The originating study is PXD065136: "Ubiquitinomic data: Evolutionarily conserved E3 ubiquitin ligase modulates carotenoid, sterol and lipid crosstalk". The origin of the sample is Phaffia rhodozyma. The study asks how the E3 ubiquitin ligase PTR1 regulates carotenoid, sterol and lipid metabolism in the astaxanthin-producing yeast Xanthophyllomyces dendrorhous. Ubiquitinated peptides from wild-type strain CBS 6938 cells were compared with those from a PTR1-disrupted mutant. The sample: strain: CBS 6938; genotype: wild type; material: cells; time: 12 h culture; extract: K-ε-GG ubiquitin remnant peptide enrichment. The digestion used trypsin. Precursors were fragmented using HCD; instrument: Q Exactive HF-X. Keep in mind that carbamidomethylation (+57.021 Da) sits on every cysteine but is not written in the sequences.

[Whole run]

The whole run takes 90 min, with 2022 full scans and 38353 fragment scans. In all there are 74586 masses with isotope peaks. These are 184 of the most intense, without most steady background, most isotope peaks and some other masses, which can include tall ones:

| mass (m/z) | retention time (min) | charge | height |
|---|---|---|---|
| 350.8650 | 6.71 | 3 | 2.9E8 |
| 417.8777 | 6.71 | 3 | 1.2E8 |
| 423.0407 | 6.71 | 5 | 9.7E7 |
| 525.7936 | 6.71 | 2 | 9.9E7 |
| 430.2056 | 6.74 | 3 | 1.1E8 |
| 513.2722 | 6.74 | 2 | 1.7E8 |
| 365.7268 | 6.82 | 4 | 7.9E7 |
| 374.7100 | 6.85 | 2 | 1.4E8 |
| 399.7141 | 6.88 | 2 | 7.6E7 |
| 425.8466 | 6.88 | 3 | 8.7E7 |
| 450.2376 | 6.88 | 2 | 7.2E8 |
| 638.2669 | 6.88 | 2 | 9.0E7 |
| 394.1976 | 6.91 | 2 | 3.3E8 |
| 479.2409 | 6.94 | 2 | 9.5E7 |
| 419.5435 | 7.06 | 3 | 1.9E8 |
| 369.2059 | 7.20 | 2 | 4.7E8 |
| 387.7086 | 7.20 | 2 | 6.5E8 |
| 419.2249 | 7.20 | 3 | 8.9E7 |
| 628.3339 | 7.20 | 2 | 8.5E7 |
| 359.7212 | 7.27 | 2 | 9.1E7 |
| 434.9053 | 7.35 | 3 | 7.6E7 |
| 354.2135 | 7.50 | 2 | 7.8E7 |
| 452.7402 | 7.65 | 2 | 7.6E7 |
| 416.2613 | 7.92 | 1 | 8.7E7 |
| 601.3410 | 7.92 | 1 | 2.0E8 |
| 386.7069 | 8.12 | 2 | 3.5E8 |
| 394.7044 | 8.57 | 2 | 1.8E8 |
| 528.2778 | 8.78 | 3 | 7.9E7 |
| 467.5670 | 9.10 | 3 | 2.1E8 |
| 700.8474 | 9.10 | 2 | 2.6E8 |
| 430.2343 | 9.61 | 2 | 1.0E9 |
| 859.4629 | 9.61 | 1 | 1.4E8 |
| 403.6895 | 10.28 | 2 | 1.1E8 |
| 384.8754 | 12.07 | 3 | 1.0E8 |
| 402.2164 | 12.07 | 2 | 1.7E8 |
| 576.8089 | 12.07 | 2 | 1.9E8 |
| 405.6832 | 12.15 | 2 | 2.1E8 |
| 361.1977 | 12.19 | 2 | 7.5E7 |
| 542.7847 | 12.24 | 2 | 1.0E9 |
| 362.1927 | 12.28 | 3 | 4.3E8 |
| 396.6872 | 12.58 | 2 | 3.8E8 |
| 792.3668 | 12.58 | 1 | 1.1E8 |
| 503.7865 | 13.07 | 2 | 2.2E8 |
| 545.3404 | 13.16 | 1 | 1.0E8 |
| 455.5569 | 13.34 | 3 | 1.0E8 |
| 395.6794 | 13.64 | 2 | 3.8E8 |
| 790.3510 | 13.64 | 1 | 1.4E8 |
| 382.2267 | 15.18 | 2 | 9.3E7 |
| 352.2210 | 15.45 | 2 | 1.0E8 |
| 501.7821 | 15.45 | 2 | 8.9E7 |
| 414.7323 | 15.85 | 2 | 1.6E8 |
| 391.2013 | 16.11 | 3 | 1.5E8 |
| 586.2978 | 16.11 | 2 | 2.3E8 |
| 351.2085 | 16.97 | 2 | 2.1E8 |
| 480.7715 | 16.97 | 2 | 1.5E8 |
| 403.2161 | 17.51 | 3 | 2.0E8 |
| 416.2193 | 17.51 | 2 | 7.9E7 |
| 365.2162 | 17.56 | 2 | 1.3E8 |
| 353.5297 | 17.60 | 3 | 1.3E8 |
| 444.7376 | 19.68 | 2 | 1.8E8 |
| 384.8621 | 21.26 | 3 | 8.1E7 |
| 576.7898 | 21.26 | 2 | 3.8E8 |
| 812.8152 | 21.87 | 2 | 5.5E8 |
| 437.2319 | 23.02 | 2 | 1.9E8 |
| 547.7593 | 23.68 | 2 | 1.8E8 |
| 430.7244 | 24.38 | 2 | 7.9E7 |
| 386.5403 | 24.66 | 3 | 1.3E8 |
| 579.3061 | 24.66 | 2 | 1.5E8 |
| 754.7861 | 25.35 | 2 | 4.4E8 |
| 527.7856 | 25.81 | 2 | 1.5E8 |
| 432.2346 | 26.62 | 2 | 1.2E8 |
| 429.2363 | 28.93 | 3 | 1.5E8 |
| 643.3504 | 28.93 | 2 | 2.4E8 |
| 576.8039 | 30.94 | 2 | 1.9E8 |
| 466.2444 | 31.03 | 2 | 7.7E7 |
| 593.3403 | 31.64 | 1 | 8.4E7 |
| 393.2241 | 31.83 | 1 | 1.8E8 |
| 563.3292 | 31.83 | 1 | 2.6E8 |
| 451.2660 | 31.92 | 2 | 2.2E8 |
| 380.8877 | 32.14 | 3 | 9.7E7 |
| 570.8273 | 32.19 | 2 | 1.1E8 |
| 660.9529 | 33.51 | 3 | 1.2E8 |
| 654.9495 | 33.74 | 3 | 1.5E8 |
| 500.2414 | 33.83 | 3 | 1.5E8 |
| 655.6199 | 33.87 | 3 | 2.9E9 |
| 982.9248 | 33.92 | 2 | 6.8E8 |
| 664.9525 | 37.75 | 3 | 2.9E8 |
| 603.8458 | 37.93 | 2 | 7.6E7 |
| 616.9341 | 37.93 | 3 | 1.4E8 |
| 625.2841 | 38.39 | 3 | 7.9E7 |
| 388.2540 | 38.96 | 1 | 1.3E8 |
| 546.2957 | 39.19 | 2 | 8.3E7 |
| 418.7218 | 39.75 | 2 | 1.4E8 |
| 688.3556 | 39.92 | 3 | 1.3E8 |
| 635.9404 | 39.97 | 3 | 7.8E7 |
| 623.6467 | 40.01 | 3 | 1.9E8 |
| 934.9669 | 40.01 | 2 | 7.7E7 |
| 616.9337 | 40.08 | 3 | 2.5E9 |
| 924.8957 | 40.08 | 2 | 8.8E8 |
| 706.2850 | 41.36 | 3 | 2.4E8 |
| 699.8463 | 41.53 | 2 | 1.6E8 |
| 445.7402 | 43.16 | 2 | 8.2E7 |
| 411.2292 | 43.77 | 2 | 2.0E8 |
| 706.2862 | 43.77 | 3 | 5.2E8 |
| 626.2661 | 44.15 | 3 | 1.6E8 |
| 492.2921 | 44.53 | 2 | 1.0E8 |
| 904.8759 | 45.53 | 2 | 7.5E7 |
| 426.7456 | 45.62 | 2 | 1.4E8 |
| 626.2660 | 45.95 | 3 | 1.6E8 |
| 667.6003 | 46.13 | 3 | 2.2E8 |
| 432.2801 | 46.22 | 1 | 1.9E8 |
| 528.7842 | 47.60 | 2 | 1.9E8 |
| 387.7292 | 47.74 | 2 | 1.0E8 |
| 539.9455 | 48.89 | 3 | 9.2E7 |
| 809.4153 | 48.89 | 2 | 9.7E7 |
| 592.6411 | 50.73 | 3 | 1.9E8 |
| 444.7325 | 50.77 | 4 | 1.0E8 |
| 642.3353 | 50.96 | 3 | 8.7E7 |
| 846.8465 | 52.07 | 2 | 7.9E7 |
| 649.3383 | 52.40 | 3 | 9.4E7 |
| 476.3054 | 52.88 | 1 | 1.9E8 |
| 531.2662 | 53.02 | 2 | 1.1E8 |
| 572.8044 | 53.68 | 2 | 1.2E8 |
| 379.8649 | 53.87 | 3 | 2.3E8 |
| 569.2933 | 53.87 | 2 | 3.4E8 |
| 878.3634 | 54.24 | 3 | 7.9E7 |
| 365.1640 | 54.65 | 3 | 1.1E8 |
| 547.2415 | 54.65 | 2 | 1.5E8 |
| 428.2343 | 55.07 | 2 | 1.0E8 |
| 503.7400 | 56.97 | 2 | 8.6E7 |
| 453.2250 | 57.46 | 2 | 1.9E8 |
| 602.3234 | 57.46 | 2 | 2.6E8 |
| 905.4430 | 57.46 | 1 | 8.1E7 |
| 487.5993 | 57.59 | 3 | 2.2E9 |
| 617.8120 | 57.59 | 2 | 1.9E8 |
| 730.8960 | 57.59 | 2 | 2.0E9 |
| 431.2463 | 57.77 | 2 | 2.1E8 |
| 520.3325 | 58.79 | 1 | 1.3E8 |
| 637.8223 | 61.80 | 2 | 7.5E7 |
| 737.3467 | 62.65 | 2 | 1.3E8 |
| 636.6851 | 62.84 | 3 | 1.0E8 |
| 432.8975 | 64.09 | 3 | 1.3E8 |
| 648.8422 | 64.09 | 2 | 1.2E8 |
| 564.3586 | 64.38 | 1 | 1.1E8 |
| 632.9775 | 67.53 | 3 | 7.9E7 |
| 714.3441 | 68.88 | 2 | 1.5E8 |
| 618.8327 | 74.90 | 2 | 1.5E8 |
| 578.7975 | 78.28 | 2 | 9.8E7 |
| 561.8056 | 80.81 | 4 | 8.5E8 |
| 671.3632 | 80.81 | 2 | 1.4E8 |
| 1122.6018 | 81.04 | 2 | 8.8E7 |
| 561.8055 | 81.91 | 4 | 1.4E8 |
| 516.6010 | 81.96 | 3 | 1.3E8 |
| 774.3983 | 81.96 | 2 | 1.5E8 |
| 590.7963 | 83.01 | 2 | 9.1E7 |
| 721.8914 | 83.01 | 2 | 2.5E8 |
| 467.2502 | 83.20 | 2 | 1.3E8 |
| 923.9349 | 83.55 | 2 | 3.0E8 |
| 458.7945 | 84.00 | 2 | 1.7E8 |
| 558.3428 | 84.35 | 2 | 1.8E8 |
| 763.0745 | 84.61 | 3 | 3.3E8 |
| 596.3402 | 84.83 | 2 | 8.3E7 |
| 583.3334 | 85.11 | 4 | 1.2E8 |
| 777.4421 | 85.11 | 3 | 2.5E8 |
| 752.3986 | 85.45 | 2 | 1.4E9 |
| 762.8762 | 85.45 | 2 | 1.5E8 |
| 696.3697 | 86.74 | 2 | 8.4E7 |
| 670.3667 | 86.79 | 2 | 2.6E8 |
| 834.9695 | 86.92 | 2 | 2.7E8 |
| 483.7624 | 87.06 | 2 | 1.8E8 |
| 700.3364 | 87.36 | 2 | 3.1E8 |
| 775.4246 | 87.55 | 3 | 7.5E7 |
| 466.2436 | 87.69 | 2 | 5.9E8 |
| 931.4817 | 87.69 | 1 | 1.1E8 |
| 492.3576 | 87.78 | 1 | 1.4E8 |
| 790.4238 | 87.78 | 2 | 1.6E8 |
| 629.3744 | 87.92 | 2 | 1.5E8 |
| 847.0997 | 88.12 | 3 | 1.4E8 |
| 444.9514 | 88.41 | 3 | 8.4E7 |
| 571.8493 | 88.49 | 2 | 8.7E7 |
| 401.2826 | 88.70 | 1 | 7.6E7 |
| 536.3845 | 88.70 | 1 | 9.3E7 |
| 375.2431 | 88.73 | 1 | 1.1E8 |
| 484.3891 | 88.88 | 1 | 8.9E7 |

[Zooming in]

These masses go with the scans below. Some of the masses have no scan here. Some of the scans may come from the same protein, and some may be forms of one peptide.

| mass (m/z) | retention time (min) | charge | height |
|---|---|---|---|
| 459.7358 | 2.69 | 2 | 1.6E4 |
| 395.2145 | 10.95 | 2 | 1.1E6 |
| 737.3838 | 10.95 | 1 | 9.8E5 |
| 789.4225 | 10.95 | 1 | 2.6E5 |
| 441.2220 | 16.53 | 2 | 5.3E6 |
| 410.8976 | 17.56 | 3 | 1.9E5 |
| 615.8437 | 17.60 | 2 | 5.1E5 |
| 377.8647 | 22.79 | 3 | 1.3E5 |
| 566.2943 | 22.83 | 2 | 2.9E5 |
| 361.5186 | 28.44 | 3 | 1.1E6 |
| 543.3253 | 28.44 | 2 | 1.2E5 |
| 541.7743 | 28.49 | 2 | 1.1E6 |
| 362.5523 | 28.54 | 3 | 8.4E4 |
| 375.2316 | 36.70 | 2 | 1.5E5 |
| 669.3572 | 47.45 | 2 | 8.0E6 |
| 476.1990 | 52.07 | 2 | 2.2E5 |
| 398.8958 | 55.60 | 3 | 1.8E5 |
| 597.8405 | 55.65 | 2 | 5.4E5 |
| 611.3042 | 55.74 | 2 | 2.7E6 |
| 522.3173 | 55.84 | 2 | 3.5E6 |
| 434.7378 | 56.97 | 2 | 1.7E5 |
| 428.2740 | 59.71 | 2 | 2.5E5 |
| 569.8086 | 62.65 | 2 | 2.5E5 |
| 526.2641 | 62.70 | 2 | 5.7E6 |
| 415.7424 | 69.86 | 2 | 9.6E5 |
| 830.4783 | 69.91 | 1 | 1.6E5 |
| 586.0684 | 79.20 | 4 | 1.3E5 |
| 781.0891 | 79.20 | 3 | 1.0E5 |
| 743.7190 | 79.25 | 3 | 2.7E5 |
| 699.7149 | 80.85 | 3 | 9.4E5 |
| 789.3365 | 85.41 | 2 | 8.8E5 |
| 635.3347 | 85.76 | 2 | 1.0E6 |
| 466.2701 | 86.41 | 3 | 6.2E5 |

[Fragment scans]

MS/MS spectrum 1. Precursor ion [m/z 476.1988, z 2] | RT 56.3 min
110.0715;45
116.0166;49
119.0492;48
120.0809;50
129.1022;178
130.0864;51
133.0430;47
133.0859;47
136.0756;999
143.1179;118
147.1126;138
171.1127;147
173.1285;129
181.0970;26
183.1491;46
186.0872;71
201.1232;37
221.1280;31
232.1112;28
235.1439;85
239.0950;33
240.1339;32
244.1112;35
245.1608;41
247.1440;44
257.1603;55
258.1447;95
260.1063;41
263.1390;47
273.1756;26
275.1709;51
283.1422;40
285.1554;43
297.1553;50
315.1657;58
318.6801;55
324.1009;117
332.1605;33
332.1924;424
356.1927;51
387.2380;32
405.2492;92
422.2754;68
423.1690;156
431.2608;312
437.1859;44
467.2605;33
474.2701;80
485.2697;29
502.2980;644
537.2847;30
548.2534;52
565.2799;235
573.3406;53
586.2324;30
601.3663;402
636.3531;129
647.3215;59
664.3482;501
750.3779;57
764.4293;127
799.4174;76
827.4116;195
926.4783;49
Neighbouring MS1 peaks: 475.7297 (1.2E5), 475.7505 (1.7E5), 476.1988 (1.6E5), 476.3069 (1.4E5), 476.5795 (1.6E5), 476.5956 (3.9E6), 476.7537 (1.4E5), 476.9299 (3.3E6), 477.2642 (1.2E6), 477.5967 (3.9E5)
Peaks accounted for: nothing assigned
Best candidate: no peptide assigned

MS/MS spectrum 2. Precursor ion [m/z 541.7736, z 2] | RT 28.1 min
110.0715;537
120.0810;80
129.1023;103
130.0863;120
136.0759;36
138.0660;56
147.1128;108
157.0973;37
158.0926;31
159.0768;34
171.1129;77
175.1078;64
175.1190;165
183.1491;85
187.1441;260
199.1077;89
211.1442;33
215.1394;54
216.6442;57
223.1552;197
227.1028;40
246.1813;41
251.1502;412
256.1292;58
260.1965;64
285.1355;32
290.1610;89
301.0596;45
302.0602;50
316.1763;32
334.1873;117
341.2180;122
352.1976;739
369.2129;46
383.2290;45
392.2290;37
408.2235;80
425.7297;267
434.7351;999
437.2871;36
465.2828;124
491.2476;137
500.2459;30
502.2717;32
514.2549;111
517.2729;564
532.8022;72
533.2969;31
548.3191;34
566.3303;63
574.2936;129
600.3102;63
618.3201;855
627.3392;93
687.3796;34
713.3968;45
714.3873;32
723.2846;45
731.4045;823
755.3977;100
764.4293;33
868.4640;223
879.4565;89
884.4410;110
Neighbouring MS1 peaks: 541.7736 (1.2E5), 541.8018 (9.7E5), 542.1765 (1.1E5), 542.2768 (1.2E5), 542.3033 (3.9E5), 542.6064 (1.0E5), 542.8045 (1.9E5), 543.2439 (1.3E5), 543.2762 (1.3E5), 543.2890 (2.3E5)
Peaks accounted for: [(110.0715, "imm H"), (158.0926, "y1-NH3"), (171.1129, "a2"), (175.1190, "y1"), (199.1077, "b2"), (491.2476, "y8++"), (514.2549, "y4"), (627.3392, "y5"), (755.3977, "y6"), (884.4410, "y7")]
Best candidate: TPEQLMAHR 99%
Probably mixed in: TLHLTPTGSR [z=2] - b2 215.1394, b3 352.1976, b4 465.2828, y5 517.2729, b5 566.3303, y6 618.3201, y7 731.4045, b7 764.4293, y8 868.4640

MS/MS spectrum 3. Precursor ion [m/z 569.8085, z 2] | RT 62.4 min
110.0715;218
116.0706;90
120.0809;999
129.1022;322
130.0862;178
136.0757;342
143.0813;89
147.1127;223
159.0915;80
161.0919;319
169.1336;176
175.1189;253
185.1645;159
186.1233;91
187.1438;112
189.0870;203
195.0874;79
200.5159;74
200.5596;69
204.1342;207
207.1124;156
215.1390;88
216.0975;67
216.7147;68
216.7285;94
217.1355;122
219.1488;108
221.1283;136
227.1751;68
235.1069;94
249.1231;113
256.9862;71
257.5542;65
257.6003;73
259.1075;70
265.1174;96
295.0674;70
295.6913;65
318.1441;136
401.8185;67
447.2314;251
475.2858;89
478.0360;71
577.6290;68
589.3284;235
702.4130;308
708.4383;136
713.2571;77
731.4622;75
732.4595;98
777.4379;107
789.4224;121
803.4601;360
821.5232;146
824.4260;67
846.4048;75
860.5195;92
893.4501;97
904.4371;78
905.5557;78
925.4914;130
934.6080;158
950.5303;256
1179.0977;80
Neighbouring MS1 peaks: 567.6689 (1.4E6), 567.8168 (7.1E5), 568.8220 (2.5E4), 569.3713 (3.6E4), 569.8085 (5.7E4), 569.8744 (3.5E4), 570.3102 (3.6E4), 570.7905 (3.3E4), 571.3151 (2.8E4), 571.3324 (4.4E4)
Peaks accounted for: [(120.0809, "imm F"), (129.1022, "y1-H2O"), (130.0862, "y1-NH3"), (147.1127, "y1"), (161.0919, "a2"), (189.0870, "b2"), (318.1441, "b3-H2O"), (475.2858, "y4"), (589.3284, "y5"), (702.4130, "y6"), (803.4601, "y7"), (950.5303, "y8")]
Best candidate: TSFTLNTNLK 99%

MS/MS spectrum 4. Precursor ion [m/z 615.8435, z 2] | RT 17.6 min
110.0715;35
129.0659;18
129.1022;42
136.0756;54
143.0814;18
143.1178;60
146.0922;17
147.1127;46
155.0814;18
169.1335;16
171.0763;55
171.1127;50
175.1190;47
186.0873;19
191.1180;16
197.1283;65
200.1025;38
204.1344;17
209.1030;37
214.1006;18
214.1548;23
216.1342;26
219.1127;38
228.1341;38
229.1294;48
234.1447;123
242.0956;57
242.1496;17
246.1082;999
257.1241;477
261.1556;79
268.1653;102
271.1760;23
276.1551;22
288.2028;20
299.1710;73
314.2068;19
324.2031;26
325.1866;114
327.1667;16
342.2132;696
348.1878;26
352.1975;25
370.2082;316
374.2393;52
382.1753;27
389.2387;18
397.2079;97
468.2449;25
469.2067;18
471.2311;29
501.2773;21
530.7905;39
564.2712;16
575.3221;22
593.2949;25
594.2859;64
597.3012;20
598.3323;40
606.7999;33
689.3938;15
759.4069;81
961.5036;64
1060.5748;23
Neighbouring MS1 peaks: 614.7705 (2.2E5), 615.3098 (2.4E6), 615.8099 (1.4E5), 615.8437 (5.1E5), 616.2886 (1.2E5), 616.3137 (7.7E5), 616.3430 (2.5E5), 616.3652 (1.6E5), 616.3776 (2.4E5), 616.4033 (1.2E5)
Peaks accounted for: [(129.1022, "y1-H2O"), (143.1178, "a2"), (147.1127, "y1"), (171.1127, "b2"), (204.1344, "y2"), (261.1556, "y3"), (348.1878, "y4"), (530.7905, "y10++"), (689.3938, "y6"), (961.5036, "y9"), (1060.5748, "y10")]
Best candidate: GIVGSQK(gg)VSGGK 90%

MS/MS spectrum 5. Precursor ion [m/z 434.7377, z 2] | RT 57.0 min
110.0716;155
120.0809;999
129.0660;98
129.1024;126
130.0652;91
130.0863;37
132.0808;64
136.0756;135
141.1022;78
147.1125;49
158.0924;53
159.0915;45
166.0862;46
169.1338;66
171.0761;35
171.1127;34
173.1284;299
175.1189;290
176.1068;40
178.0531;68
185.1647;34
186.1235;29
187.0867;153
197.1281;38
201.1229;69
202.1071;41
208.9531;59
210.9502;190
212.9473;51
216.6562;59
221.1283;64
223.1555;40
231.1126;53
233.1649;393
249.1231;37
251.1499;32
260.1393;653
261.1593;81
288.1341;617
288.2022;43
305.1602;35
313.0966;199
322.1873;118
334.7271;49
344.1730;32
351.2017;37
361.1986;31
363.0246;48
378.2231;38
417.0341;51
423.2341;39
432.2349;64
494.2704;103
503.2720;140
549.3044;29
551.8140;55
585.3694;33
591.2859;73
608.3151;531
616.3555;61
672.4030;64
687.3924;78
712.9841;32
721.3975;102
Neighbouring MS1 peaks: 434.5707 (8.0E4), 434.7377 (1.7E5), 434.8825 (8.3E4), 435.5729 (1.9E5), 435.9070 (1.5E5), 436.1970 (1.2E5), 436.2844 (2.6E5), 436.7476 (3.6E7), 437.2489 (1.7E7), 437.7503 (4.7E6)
Peaks accounted for: [(120.0809, "imm F"), (158.0924, "y1-NH3"), (175.1189, "y1"), (233.1649, "a2"), (261.1593, "b2"), (305.1602, "y2-NH3"), (322.1873, "y2"), (361.1986, "y6++"), (423.2341, "y3"), (494.2704, "y4"), (591.2859, "y5-NH3"), (608.3151, "y5"), (721.3975, "y6")]
Best candidate: FLNATFR 99%

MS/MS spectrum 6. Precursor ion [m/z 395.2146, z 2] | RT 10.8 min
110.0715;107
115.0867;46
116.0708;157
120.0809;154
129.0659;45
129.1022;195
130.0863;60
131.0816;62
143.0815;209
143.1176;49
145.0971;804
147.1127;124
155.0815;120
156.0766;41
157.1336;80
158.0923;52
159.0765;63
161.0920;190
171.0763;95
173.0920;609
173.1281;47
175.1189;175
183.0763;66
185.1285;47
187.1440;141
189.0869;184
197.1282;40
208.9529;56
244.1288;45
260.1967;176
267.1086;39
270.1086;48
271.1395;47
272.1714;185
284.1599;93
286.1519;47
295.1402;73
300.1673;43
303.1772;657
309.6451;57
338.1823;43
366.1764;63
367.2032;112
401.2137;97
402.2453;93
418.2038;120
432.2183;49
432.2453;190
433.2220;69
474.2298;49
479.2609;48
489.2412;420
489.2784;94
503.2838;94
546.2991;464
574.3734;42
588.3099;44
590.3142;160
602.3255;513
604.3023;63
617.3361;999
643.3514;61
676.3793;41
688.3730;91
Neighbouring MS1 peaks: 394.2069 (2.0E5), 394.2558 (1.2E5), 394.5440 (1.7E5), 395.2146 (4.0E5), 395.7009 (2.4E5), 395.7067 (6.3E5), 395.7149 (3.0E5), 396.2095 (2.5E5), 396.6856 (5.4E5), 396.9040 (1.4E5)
Peaks accounted for: [(145.0971, "a2"), (155.0815, "b2-H2O"), (158.0923, "y1-NH3"), (173.0920, "b2"), (175.1189, "y1"), (244.1288, "b3"), (300.1673, "y7-H2O++"), (402.2453, "y4"), (489.2784, "y5"), (546.2991, "y6"), (617.3361, "y7"), (688.3730, "y8")]
Best candidate: TAAGSGLGR 99%

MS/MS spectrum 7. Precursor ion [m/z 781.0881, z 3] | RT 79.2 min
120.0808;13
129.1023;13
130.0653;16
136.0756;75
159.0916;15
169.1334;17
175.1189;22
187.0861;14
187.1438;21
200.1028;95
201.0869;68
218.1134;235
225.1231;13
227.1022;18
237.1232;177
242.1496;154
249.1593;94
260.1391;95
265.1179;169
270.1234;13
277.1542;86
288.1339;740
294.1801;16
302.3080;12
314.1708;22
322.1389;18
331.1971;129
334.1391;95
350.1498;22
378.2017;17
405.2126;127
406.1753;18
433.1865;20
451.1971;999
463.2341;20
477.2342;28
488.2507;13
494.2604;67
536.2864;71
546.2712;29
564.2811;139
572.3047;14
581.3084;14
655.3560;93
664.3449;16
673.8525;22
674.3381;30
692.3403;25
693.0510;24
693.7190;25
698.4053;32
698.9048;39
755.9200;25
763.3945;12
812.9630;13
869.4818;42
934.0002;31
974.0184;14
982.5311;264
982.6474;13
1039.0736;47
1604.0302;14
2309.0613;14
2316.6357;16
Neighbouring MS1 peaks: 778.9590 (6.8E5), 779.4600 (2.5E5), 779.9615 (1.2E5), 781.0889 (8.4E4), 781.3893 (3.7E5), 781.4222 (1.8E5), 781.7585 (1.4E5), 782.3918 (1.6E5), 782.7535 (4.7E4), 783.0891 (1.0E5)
Peaks accounted for: [(136.0756, "imm Y"), (175.1189, "y1"), (237.1232, "a2"), (265.1179, "b2"), (378.2017, "b3"), (655.3560, "y15+++"), (693.0510, "y16+++"), (698.4053, "y10++"), (698.9048, "y10++ isotope"), (755.9200, "y11++"), (869.4818, "y13++"), (934.0002, "y14++"), (974.0184, "y15-NH3++"), (982.5311, "y15++"), (1039.0736, "y16++")]
Best candidate: TYLPENLDEK(gg)ELIQRPLR 90%

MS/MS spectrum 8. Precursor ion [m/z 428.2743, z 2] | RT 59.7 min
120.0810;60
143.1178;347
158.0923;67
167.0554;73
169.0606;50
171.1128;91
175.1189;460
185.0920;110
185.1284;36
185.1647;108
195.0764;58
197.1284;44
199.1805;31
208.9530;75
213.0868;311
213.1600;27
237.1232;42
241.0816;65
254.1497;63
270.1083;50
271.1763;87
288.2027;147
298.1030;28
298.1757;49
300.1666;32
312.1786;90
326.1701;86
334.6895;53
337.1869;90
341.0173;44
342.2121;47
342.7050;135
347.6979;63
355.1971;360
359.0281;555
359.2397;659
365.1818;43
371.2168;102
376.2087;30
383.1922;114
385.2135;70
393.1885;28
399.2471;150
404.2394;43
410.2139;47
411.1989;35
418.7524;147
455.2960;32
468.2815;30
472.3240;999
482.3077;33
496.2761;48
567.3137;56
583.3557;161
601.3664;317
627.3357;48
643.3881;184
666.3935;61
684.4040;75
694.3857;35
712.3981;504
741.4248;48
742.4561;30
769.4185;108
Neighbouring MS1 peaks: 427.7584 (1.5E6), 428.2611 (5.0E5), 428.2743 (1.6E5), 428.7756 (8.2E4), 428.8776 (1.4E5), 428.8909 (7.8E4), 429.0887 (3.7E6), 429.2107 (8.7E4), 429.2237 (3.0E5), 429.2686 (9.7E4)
Peaks accounted for: [(158.0923, "y1-NH3"), (175.1189, "y1"), (185.1647, "a2"), (213.1600, "b2"), (643.3881, "y5"), (742.4561, "y6")]
Best candidate: LVNLLQR 65% / IVKVSGPR 15% / LVNLQLR 5%

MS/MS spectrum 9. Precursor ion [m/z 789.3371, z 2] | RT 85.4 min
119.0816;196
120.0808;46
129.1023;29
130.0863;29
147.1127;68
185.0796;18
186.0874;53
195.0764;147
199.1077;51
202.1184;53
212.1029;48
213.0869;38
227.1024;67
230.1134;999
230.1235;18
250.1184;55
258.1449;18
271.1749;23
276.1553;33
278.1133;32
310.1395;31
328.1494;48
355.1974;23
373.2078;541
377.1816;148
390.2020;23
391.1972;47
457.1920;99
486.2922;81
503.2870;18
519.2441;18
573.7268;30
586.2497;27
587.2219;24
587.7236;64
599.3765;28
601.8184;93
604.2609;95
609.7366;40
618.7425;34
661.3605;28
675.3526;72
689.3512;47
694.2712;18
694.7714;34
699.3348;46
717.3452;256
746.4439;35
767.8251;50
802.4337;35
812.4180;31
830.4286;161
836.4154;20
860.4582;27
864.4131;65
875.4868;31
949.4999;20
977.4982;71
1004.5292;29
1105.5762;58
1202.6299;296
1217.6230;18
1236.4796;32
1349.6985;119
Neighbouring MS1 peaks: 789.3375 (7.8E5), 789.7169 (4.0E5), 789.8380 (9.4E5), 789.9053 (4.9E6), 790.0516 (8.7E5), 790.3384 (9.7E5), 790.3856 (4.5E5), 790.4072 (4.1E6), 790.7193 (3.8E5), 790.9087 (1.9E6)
Peaks accounted for: nothing assigned
Best candidate: no peptide assigned
Seems to contain ions of: TQFPTEEFLIPEK [z=2] - y1 147.1127, b2 230.1134, y2 276.1553, y3 373.2078, b3 377.1816, y4 486.2922, y5 599.3765, y6 746.4439, y7 875.4868, y8 1004.5292, y9 1105.5762, y10 1202.6299, y11 1349.6985

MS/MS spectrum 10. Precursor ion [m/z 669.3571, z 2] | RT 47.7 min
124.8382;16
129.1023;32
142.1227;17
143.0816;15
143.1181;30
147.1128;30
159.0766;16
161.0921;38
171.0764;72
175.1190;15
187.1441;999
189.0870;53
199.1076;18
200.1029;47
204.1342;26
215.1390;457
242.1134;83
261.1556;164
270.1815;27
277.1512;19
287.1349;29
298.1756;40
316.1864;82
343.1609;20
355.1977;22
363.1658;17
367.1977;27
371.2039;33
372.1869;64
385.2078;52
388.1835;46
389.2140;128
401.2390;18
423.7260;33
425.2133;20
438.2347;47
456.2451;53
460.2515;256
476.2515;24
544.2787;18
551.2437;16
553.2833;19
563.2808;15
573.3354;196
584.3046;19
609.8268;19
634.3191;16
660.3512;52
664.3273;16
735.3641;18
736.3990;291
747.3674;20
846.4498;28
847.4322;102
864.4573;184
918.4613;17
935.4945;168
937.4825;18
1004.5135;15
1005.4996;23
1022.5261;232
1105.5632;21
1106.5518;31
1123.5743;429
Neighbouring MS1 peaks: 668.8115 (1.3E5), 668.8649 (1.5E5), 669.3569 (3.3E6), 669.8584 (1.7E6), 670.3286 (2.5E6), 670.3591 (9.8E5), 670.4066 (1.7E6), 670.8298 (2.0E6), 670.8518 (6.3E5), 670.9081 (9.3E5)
Peaks accounted for: [(129.1023, "y1-H2O"), (147.1128, "y1"), (159.0766, "int(SA)"), (161.0921, "int(TS-CO)"), (171.0764, "int(TS-H2O)"), (187.1441, "a2"), (189.0870, "int(TS)"), (200.1029, "int(AQ)"), (204.1342, "y2"), (215.1390, "b2"), (261.1556, "y3"), (287.1349, "int(SAQ)"), (298.1756, "b3-H2O"), (316.1864, "b3"), (363.1658, "int(AQY)"), (371.2039, "y4-H2O"), (372.1869, "y4-NH3"), (385.2078, "b4-H2O"), (388.1835, "int(TSAQ)"), (389.2140, "y4"), (456.2451, "b5-H2O"), (460.2515, "y5"), (476.2515, "int(AQYL)"), (553.2833, "y11-H2O++"), (573.3354, "y6"), (584.3046, "b6-H2O"), (609.8268, "y12-H2O++"), (660.3512, "precursor-H2O++"), (736.3990, "y7"), (747.3674, "b7-H2O"), (847.4322, "y8-NH3"), (864.4573, "y8"), (918.4613, "y9-NH3"), (935.4945, "y9"), (1004.5135, "y10-H2O"), (1005.4996, "y10-NH3"), (1022.5261, "y10"), (1105.5632, "y11-H2O"), (1106.5518, "y11-NH3"), (1123.5743, "y11")]
Best candidate: TLTSAQYLAQGGK 99%

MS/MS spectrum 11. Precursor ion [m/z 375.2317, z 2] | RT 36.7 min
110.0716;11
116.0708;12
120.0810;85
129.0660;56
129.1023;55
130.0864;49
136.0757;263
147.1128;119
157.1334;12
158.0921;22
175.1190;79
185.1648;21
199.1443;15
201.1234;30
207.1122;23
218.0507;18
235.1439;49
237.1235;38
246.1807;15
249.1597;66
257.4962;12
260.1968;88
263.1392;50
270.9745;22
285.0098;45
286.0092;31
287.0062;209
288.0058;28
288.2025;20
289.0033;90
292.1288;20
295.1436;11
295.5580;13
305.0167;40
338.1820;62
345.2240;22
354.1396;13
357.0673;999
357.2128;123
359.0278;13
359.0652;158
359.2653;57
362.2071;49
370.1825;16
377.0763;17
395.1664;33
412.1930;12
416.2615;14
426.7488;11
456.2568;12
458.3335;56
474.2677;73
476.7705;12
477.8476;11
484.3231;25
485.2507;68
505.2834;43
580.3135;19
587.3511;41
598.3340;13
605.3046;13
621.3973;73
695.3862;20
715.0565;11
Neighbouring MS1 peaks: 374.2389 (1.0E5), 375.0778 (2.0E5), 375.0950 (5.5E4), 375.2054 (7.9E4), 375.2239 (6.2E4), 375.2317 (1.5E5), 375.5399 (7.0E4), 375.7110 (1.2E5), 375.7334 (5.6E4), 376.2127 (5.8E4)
Peaks accounted for: [(129.0660, "b2"), (129.1023, "y1-H2O"), (130.0864, "y1-NH3"), (136.0757, "imm Y"), (147.1128, "y1"), (260.1968, "y2"), (292.1288, "b3"), (359.2653, "y3"), (362.2071, "int(YVV)"), (458.3335, "y4"), (621.3973, "y5")]
Best candidate: GAYVVIK 98%

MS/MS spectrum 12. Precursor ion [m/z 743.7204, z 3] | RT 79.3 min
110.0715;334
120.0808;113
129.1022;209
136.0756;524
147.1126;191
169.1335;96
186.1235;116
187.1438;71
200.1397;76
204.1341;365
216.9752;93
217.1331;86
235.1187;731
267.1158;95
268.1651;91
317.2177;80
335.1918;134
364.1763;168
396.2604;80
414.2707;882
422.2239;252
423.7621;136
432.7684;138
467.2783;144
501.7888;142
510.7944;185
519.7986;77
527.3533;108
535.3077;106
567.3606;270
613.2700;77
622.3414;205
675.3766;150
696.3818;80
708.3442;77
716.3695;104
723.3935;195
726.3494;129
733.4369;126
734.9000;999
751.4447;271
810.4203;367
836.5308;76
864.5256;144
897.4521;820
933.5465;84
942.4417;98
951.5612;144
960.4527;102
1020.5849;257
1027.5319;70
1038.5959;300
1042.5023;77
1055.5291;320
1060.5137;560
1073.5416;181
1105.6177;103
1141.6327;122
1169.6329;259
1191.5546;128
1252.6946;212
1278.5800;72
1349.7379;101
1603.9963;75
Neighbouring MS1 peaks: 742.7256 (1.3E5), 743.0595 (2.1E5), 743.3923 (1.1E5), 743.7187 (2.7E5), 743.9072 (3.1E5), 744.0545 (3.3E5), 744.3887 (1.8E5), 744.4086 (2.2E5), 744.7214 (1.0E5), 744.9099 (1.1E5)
Peaks accounted for: [(129.1022, "y1-H2O"), (136.0756, "imm Y"), (147.1126, "y1"), (186.1235, "b3++"), (187.1438, "a2"), (335.1918, "y3"), (422.2239, "y4"), (423.7621, "b8-H2O++"), (432.7684, "b8++"), (467.2783, "b9-H2O++"), (510.7944, "b10-H2O++"), (519.7986, "b10++"), (535.3077, "y5"), (567.3606, "b5"), (622.3414, "y6"), (723.3935, "y7"), (733.4369, "b7-H2O"), (751.4447, "b7"), (810.4203, "y8"), (836.5308, "a8"), (864.5256, "b8"), (897.4521, "y9"), (933.5465, "b9-H2O"), (951.5612, "b9"), (1020.5849, "b10-H2O"), (1038.5959, "b10"), (1042.5023, "y10-H2O"), (1060.5137, "y10"), (1141.6327, "a11"), (1169.6329, "b11"), (1191.5546, "y11"), (1278.5800, "y12")]
Best candidate: TIRPVPSLSSMYSSTSLSSTK 99%
Probably mixed in: HPFTTQTFLPLGK [z=2] - y2 204.1341, b2 235.1187, y3 317.2177, y4 414.2707, y5 527.3533, b8 960.4527, b9 1073.5416, y10 1105.6177, y11 1252.6946, y12 1349.7379

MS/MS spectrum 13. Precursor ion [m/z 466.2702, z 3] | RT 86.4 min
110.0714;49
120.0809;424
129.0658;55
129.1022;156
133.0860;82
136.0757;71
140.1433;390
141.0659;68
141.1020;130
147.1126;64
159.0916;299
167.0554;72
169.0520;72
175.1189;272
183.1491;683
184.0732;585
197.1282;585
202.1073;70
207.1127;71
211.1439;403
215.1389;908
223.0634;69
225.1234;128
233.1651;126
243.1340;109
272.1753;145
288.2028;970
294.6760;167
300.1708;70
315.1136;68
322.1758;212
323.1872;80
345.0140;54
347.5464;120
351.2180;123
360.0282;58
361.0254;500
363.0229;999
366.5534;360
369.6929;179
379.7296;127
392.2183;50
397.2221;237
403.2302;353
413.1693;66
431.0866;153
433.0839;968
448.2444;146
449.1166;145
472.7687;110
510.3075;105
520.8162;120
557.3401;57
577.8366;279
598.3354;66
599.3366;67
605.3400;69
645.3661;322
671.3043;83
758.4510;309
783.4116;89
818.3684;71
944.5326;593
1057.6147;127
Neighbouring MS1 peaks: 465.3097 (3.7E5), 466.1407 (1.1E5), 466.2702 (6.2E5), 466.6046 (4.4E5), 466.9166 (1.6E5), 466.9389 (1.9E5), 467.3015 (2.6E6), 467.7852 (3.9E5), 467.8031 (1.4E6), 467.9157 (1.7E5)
Peaks accounted for: [(159.0916, "imm W"), (175.1189, "y1"), (215.1389, "a2"), (225.1234, "b2-H2O"), (243.1340, "b2"), (288.2028, "y2"), (322.1758, "b3-H2O"), (323.1872, "y4++"), (379.7296, "y5++"), (397.2221, "int(PLW)"), (403.2302, "y3"), (472.7687, "y6++"), (510.3075, "int(LPLW)"), (577.8366, "y8++"), (645.3661, "y4"), (758.4510, "y5"), (944.5326, "y6"), (1057.6147, "y7")]
Best candidate: ELPLWLK(gg)DLR 99%

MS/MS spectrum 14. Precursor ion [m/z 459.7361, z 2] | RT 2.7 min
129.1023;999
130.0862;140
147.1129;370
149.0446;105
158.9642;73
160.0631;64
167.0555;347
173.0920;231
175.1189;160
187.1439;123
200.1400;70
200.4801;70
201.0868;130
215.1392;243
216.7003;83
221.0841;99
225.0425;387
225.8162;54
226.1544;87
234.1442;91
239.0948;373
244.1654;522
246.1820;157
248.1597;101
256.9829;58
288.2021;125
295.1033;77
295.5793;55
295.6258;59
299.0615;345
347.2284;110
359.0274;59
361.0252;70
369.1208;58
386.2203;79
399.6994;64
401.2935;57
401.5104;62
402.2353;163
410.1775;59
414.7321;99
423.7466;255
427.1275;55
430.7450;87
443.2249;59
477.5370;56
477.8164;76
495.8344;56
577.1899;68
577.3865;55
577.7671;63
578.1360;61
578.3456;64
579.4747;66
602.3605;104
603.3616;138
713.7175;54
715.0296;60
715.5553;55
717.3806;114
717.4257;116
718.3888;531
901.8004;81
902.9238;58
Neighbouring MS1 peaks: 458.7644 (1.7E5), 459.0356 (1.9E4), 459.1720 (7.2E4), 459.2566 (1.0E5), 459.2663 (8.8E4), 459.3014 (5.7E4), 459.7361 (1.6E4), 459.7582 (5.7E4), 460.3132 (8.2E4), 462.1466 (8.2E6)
Peaks accounted for: nothing assigned
Best candidate: no peptide assigned

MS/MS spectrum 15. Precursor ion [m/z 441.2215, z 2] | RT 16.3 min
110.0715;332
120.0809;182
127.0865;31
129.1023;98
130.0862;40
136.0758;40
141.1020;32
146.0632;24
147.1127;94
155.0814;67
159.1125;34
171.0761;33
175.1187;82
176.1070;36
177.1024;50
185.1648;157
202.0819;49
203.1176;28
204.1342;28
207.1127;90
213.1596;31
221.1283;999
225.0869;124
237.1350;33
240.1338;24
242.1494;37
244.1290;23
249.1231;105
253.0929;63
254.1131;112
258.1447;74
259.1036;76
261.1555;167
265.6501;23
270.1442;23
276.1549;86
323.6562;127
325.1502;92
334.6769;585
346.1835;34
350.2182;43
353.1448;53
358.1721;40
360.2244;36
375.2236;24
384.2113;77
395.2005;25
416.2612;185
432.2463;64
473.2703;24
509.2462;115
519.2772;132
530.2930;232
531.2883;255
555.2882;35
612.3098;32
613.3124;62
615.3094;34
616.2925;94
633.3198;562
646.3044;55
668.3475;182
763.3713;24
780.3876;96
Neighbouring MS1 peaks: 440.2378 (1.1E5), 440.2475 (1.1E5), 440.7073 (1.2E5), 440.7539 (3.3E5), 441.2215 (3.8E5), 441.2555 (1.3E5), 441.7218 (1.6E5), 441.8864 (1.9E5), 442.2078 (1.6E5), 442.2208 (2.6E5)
Peaks accounted for: [(120.0809, "imm F"), (129.1023, "y1-H2O"), (130.0862, "y1-NH3"), (147.1127, "y1"), (221.1283, "a2"), (244.1290, "int(SGV)"), (249.1231, "b2"), (258.1447, "y2-H2O"), (259.1036, "int(NSG)"), (276.1549, "y2"), (358.1721, "int(NSGV)"), (375.2236, "y3"), (432.2463, "y4"), (519.2772, "y5"), (615.3094, "y6-H2O"), (616.2925, "y6-NH3"), (633.3198, "y6"), (780.3876, "y7")]
Best candidate: TFNSGVEK 99%

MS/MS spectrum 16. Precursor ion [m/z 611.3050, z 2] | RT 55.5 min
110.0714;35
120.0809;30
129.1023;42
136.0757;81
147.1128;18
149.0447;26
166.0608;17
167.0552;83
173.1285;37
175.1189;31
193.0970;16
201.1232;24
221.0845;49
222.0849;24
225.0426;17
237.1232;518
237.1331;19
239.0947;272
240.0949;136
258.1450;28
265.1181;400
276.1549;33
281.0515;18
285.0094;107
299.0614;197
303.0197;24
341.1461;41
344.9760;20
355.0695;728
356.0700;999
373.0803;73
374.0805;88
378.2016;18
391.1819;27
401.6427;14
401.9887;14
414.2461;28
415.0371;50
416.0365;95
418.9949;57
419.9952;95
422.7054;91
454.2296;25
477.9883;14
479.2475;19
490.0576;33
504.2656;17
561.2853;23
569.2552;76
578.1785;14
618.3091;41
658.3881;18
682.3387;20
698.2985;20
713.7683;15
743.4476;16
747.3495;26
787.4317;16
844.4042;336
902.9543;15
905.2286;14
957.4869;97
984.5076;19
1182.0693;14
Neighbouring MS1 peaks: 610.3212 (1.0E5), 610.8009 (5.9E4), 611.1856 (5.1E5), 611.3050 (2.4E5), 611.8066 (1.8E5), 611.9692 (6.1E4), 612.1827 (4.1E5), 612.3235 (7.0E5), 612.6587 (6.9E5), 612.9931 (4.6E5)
Against scan 7, the neutral mass is about 1119.65 Da lighter. The peaks in common include that scan's b2 and b3. Shifted by that mass, divided by the ion's charge: that scan's y15++ to 422.7054 (y7++ here), y16++ to 479.2475 (y8++ here).
Peaks accounted for: [(129.1023, "y1-H2O"), (136.0757, "imm Y"), (147.1128, "y1"), (237.1232, "a2"), (258.1450, "y2-H2O"), (265.1181, "b2"), (276.1549, "y2"), (341.1461, "int(PEN)"), (378.2016, "b3"), (391.1819, "y3"), (422.7054, "y7++"), (454.2296, "int(LPEN)"), (479.2475, "y8++"), (504.2656, "y4"), (569.2552, "int(PENLD)"), (618.3091, "y5"), (698.2985, "int(PENLDE)"), (747.3495, "y6"), (844.4042, "y7"), (957.4869, "y8")]
Best candidate: TYLPENLDEK 99%

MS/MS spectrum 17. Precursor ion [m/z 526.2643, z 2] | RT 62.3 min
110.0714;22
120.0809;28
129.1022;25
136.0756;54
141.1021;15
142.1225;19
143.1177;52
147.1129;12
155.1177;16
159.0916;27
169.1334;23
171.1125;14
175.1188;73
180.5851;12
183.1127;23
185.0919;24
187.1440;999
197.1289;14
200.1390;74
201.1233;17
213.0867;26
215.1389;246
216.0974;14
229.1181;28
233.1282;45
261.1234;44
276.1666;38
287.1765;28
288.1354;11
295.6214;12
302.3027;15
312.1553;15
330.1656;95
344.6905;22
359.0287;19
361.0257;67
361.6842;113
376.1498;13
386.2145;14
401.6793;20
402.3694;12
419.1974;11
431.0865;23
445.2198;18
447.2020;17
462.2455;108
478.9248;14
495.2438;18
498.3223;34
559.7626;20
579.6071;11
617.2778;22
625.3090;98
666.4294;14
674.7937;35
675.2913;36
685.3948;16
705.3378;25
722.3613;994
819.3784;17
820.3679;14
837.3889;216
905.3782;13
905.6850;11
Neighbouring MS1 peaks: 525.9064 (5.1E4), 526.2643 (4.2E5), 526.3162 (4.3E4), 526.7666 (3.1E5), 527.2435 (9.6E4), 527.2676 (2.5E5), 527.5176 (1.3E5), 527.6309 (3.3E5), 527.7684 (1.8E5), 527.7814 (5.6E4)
Peaks accounted for: [(136.0756, "imm Y"), (159.0916, "imm W"), (175.1188, "y1"), (185.0919, "int(DP-CO)"), (187.1440, "a2"), (197.1289, "b2-H2O"), (201.1233, "int(LD-CO)"), (213.0867, "int(DP)"), (215.1389, "b2"), (229.1181, "int(LD)"), (233.1282, "int(PY-CO)"), (261.1234, "int(PY)"), (276.1666, "y2"), (288.1354, "int(WT)"), (312.1553, "b3-H2O"), (330.1656, "b3"), (361.6842, "y5++"), (376.1498, "int(DPY)"), (419.1974, "y6++"), (445.2198, "y3-NH3"), (447.2020, "int(PYW)"), (462.2455, "y3"), (625.3090, "y4"), (705.3378, "y5-NH3"), (722.3613, "y5"), (819.3784, "y6-H2O"), (820.3679, "y6-NH3"), (837.3889, "y6")]
Best candidate: TLDPYWTR 99%

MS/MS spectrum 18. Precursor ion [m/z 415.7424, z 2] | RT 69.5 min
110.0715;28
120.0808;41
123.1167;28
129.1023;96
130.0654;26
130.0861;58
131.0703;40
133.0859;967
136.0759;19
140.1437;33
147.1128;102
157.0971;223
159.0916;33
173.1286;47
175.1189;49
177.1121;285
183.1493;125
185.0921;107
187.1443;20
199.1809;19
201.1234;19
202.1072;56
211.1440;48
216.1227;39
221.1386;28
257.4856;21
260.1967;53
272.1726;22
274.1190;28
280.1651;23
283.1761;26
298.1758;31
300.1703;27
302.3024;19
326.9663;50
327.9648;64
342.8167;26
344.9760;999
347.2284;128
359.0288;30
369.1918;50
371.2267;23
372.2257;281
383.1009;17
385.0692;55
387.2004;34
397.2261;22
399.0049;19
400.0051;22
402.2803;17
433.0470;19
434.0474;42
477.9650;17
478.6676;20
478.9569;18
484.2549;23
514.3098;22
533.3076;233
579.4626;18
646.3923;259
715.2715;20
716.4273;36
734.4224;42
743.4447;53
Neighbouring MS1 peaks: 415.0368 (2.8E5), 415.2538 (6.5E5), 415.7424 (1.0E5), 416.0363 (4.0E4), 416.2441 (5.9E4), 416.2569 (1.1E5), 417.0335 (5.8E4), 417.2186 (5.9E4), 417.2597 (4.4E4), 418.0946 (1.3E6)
Peaks accounted for: [(129.1023, "y1-H2O"), (130.0861, "y1-NH3"), (147.1128, "y1"), (157.0971, "a2"), (159.0916, "imm W"), (185.0921, "b2"), (260.1967, "y2"), (280.1651, "b3-H2O"), (298.1758, "b3"), (347.2284, "y3"), (369.1918, "int(LWS-H2O)"), (372.2257, "y6++"), (387.2004, "int(LWS)"), (397.2261, "int(PLW)"), (484.2549, "b4"), (533.3076, "y4"), (646.3923, "y5"), (743.4447, "y6")]
Best candidate: SPLWSLK 99%

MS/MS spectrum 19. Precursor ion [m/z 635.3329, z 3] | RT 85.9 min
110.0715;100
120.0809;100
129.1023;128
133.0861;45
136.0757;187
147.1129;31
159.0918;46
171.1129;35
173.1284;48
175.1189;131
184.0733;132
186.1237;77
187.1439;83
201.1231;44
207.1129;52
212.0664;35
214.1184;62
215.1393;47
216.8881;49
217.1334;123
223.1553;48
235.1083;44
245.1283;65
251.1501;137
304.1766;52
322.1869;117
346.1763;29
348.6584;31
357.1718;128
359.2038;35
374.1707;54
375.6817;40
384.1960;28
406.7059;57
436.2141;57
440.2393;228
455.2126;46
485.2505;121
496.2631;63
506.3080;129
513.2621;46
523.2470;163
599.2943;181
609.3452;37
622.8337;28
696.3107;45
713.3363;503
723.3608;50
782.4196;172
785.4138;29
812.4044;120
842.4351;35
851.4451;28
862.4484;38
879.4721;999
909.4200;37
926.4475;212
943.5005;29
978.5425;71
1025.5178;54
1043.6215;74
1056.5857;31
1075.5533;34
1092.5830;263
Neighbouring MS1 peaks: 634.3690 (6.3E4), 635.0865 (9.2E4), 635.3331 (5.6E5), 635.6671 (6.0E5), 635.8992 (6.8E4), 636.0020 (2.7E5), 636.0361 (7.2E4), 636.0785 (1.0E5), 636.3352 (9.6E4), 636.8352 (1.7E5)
Peaks accounted for: [(110.0715, "imm H"), (120.0809, "imm F"), (136.0757, "imm Y"), (175.1189, "y1"), (186.1237, "int(NV-CO)"), (207.1129, "int(AY-CO)"), (214.1184, "int(NV)"), (217.1334, "int(PF-CO)"), (223.1553, "a2"), (235.1083, "int(AY)"), (245.1283, "int(PF)"), (251.1501, "b2"), (304.1766, "b3-H2O"), (322.1869, "b3"), (348.6584, "b6-NH3++"), (357.1718, "b6++"), (374.1707, "int(PFE)"), (406.7059, "b7++"), (440.2393, "y7++"), (455.2126, "b8-NH3++"), (485.2505, "b4"), (506.3080, "y4"), (513.2621, "b9++"), (599.2943, "b5"), (696.3107, "b6-NH3"), (713.3363, "b6"), (782.4196, "y6"), (812.4044, "b7"), (862.4484, "y7-NH3"), (879.4721, "y7"), (909.4200, "b8-NH3"), (926.4475, "b8"), (978.5425, "y8"), (1025.5178, "b9"), (1075.5533, "y9-NH3"), (1092.5830, "y9")]
Best candidate: HLAYNNVNVPFEFALR 99%

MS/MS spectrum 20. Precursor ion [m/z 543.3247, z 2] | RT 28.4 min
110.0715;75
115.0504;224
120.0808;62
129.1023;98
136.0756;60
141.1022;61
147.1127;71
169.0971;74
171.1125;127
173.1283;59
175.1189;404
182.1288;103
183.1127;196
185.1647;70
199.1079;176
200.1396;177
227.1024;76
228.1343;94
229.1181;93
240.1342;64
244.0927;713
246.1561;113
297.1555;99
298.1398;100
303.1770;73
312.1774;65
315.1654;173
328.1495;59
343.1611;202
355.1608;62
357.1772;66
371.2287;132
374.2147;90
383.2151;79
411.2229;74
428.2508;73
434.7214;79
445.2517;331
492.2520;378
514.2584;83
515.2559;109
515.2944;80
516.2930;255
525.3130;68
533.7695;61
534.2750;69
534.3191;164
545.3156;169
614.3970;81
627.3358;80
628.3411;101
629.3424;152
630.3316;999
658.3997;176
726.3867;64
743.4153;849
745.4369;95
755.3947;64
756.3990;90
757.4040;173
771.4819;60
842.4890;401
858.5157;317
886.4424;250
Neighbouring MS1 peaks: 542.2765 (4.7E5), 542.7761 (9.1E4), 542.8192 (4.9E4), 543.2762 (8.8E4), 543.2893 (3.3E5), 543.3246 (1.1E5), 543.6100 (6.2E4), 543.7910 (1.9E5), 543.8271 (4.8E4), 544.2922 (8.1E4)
Peaks accounted for: [(175.1189, "y1"), (200.1396, "a2"), (228.1343, "b2"), (297.1555, "b3-H2O"), (298.1398, "b3-NH3"), (303.1770, "y2"), (315.1654, "b3"), (411.2229, "b4-NH3"), (428.2508, "b4"), (534.3191, "precursor-H2O++"), (545.3156, "y3"), (658.3997, "y4"), (771.4819, "y5"), (858.5157, "y6")]
Best candidate: QVSLLK(gg)QR 99%
Probably mixed in: GGEVLNAAQAR [z=2] - b2 115.0504, b3 244.0927, y2 246.1561, b4 343.1611, y3 374.2147, y4 445.2517, y5 516.2930, y6 630.3316, y7 743.4153, y8 842.4890

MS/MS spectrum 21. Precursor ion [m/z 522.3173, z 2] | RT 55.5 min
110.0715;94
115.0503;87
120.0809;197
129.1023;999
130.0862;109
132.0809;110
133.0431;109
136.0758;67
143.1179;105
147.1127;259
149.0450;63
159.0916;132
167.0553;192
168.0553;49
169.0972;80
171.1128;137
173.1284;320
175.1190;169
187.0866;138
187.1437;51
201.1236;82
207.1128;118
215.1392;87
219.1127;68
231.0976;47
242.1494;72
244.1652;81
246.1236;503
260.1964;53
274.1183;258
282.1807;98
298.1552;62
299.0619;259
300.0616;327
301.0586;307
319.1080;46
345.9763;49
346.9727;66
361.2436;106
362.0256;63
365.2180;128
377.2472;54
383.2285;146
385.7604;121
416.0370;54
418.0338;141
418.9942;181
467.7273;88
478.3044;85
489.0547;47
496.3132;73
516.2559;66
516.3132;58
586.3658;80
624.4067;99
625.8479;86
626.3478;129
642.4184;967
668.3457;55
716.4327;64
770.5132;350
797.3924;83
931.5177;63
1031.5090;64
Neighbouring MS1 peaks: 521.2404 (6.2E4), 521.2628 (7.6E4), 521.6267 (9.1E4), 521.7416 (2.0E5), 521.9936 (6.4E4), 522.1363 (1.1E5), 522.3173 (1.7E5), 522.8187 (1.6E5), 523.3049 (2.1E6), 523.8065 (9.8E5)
Peaks accounted for: [(129.1023, "y1-H2O"), (130.0862, "y1-NH3"), (147.1127, "y1"), (159.0916, "imm W"), (246.1236, "a2"), (260.1964, "y2"), (274.1183, "b2"), (282.1807, "int(PAI)"), (361.2436, "y3"), (377.2472, "y7-NH3++"), (383.2285, "int(PAIT)"), (385.7604, "y7++"), (496.3132, "int(PAITI)"), (624.4067, "y6-H2O"), (642.4184, "y6"), (770.5132, "y7")]
Best candidate: SWKPAITIK 99%

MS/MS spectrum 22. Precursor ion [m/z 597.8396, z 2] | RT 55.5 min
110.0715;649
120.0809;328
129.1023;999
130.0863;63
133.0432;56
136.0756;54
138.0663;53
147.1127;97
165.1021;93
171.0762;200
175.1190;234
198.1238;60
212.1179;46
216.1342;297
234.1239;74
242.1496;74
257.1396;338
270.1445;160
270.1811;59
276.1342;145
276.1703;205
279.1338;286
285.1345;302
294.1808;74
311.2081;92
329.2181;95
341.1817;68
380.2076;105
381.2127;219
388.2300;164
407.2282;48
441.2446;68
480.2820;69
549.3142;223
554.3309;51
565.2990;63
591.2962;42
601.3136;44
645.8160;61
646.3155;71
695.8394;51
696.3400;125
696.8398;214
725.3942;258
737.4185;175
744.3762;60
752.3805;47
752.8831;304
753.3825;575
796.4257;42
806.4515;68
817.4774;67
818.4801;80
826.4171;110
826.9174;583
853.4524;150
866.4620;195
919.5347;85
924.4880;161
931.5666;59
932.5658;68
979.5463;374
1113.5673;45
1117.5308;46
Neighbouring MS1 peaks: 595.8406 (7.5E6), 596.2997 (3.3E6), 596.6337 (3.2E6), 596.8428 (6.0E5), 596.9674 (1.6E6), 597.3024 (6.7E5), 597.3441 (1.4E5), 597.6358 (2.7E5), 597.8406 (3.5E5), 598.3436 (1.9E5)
Peaks accounted for: [(120.0809, "imm F"), (129.1023, "y1-H2O"), (130.0863, "y1-NH3"), (147.1127, "y1"), (198.1238, "b2-H2O"), (216.1342, "b2"), (270.1811, "int(GLV)"), (276.1703, "y2-H2O"), (294.1808, "y2"), (311.2081, "b3-H2O"), (329.2181, "b3"), (381.2127, "y3"), (480.2820, "y4"), (737.4185, "y7"), (866.4620, "y8"), (979.5463, "y9")]
Best candidate: SKLESGLVSFK 99%

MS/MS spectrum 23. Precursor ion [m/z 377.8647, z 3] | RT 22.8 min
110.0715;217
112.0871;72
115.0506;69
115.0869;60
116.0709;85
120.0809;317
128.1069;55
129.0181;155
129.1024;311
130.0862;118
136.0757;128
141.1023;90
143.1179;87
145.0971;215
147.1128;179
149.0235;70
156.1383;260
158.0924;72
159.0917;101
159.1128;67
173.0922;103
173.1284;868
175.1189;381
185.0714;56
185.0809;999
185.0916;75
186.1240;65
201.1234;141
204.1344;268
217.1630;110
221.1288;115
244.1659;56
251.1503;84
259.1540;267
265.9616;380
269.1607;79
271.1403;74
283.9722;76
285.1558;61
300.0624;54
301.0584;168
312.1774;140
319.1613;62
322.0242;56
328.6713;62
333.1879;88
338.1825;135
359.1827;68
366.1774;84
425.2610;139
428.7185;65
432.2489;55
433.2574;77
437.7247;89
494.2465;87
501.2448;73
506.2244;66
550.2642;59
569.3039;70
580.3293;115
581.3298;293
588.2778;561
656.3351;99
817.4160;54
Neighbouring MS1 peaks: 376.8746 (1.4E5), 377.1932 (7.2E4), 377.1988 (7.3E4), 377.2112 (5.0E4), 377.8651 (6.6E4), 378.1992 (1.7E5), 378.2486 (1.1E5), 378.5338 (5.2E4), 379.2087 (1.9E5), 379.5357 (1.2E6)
Peaks accounted for: [(112.0871, "imm R-NH3"), (136.0757, "imm Y"), (158.0924, "y1-NH3"), (173.1284, "a2"), (175.1189, "y1"), (201.1234, "b2"), (338.1825, "y2"), (501.2448, "y3"), (588.2778, "y4")]
Best candidate: SITK(gg)SYYR 85%

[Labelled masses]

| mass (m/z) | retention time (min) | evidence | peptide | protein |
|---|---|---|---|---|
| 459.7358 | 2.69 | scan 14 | unlabelled | - |
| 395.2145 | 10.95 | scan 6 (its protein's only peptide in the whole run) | TAAGSGLGR | RNA helicase (A0A0F7SQ83) (rests on one peptide) |
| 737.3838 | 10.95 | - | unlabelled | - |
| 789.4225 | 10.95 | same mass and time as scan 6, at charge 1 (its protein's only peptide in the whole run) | TAAGSGLGR | RNA helicase (A0A0F7SQ83) (rests on one peptide) |
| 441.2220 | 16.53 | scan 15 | TFNSGVEK | Uncharacterized protein (A0A0F7STK5) |
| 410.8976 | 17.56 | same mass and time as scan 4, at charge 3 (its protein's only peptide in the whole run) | GIVGSQK(gg)VSGGK | Golgi apparatus membrane protein TVP38 (A0A0F7SE83) (rests on one peptide) |
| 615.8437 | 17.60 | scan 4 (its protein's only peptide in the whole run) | GIVGSQK(gg)VSGGK | Golgi apparatus membrane protein TVP38 (A0A0F7SE83) (rests on one peptide) |
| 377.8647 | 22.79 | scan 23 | SITK(gg)SYYR | GTPase Rab2, small G protein superfamily (A0A0F7SS29) |
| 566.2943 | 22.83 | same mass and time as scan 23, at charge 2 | SITK(gg)SYYR | GTPase Rab2, small G protein superfamily (A0A0F7SS29) |
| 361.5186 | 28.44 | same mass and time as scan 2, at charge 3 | TPEQLMAHR | Uncharacterized protein (A0A0F7STK5) |
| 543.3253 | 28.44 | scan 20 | QVSLLK(gg)QR | Ribonuclease inhibitor type leucine-rich repeat proteins (A0A0F7STC3) |
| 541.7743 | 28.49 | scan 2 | TPEQLMAHR | Uncharacterized protein (A0A0F7STK5) |
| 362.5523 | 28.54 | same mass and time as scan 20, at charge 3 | QVSLLK(gg)QR | Ribonuclease inhibitor type leucine-rich repeat proteins (A0A0F7STC3) |
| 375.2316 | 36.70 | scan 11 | GAYVVIK | Uncharacterized conserved protein (A0A0F7ST30) |
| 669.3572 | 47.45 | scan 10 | TLTSAQYLAQGGK | BolA (Bacterial stress-induced morphogen)-related protein (A0A0F7STX9) |
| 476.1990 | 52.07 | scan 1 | unlabelled | - |
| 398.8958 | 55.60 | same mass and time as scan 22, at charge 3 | SKLESGLVSFK | BolA (Bacterial stress-induced morphogen)-related protein (A0A0F7STX9) |
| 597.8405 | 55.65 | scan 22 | SKLESGLVSFK | BolA (Bacterial stress-induced morphogen)-related protein (A0A0F7STX9) |
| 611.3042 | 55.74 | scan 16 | TYLPENLDEK | Uncharacterized protein (A0A0F7STK5) |
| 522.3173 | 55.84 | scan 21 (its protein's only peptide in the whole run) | SWKPAITIK | SUMO-conjugating enzyme UBC9 (A0A0F7SRW8) (rests on one peptide) |
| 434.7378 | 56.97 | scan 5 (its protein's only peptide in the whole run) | FLNATFR | Nucleolar protein NOP52/RRP1 (A0A0F7SU92) (rests on one peptide) |
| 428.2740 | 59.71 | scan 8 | LVNLLQR (uncertain) | Uncharacterized conserved protein (A0A0F7ST30), if the peptide is right |
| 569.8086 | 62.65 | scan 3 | TSFTLNTNLK | Ribonuclease inhibitor type leucine-rich repeat proteins (A0A0F7STC3) |
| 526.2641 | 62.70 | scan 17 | TLDPYWTR | Uncharacterized protein (A0A0F7STK5) |
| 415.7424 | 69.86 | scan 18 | SPLWSLK | Uncharacterized conserved protein (A0A0F7ST30) |
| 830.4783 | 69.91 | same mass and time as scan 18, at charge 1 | SPLWSLK | Uncharacterized conserved protein (A0A0F7ST30) |
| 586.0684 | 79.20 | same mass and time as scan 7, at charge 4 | TYLPENLDEK(gg)ELIQRPLR | Uncharacterized protein (A0A0F7STK5) |
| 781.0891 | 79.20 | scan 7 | TYLPENLDEK(gg)ELIQRPLR | Uncharacterized protein (A0A0F7STK5) |
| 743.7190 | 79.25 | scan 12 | TIRPVPSLSSMYSSTSLSSTK | START-like domain (A0A0F7SGI4) |
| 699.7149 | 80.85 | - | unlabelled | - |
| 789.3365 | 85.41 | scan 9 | unlabelled | - |
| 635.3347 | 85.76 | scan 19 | HLAYNNVNVPFEFALR | Uncharacterized protein (A0A0F7STK5) |
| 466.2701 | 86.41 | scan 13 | ELPLWLK(gg)DLR | GTPase Rab2, small G protein superfamily (A0A0F7SS29) |

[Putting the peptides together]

- Scans 2, 7, 15, 16, 17 and 19: 6 peptides of Uncharacterized protein (A0A0F7STK5, Phaffia rhodozyma). These scans cover residues 58-91, 109-116, 191-199 and 250-257 of its 283 residues.
- Scans 3 and 20: 2 peptides of Ribonuclease inhibitor type leucine-rich repeat proteins (A0A0F7STC3, Phaffia rhodozyma). These scans cover residues 516-523 and 817-826 of its 1252 residues.
- Scans 10 and 22: 2 peptides of BolA (Bacterial stress-induced morphogen)-related protein (A0A0F7STX9, Phaffia rhodozyma). These scans cover residues 11-21 and 75-87 of its 92 residues.
- Scans 11 and 18: 2 peptides of Uncharacterized conserved protein (A0A0F7ST30, Phaffia rhodozyma). These scans cover residues 81-87 and 428-434 of its 486 residues. Scan 8 may belong here too.
- Scans 13 and 23: 2 peptides of GTPase Rab2, small G protein superfamily (A0A0F7SS29, Phaffia rhodozyma). These scans cover residues 132-139 and 158-167 of its 304 residues.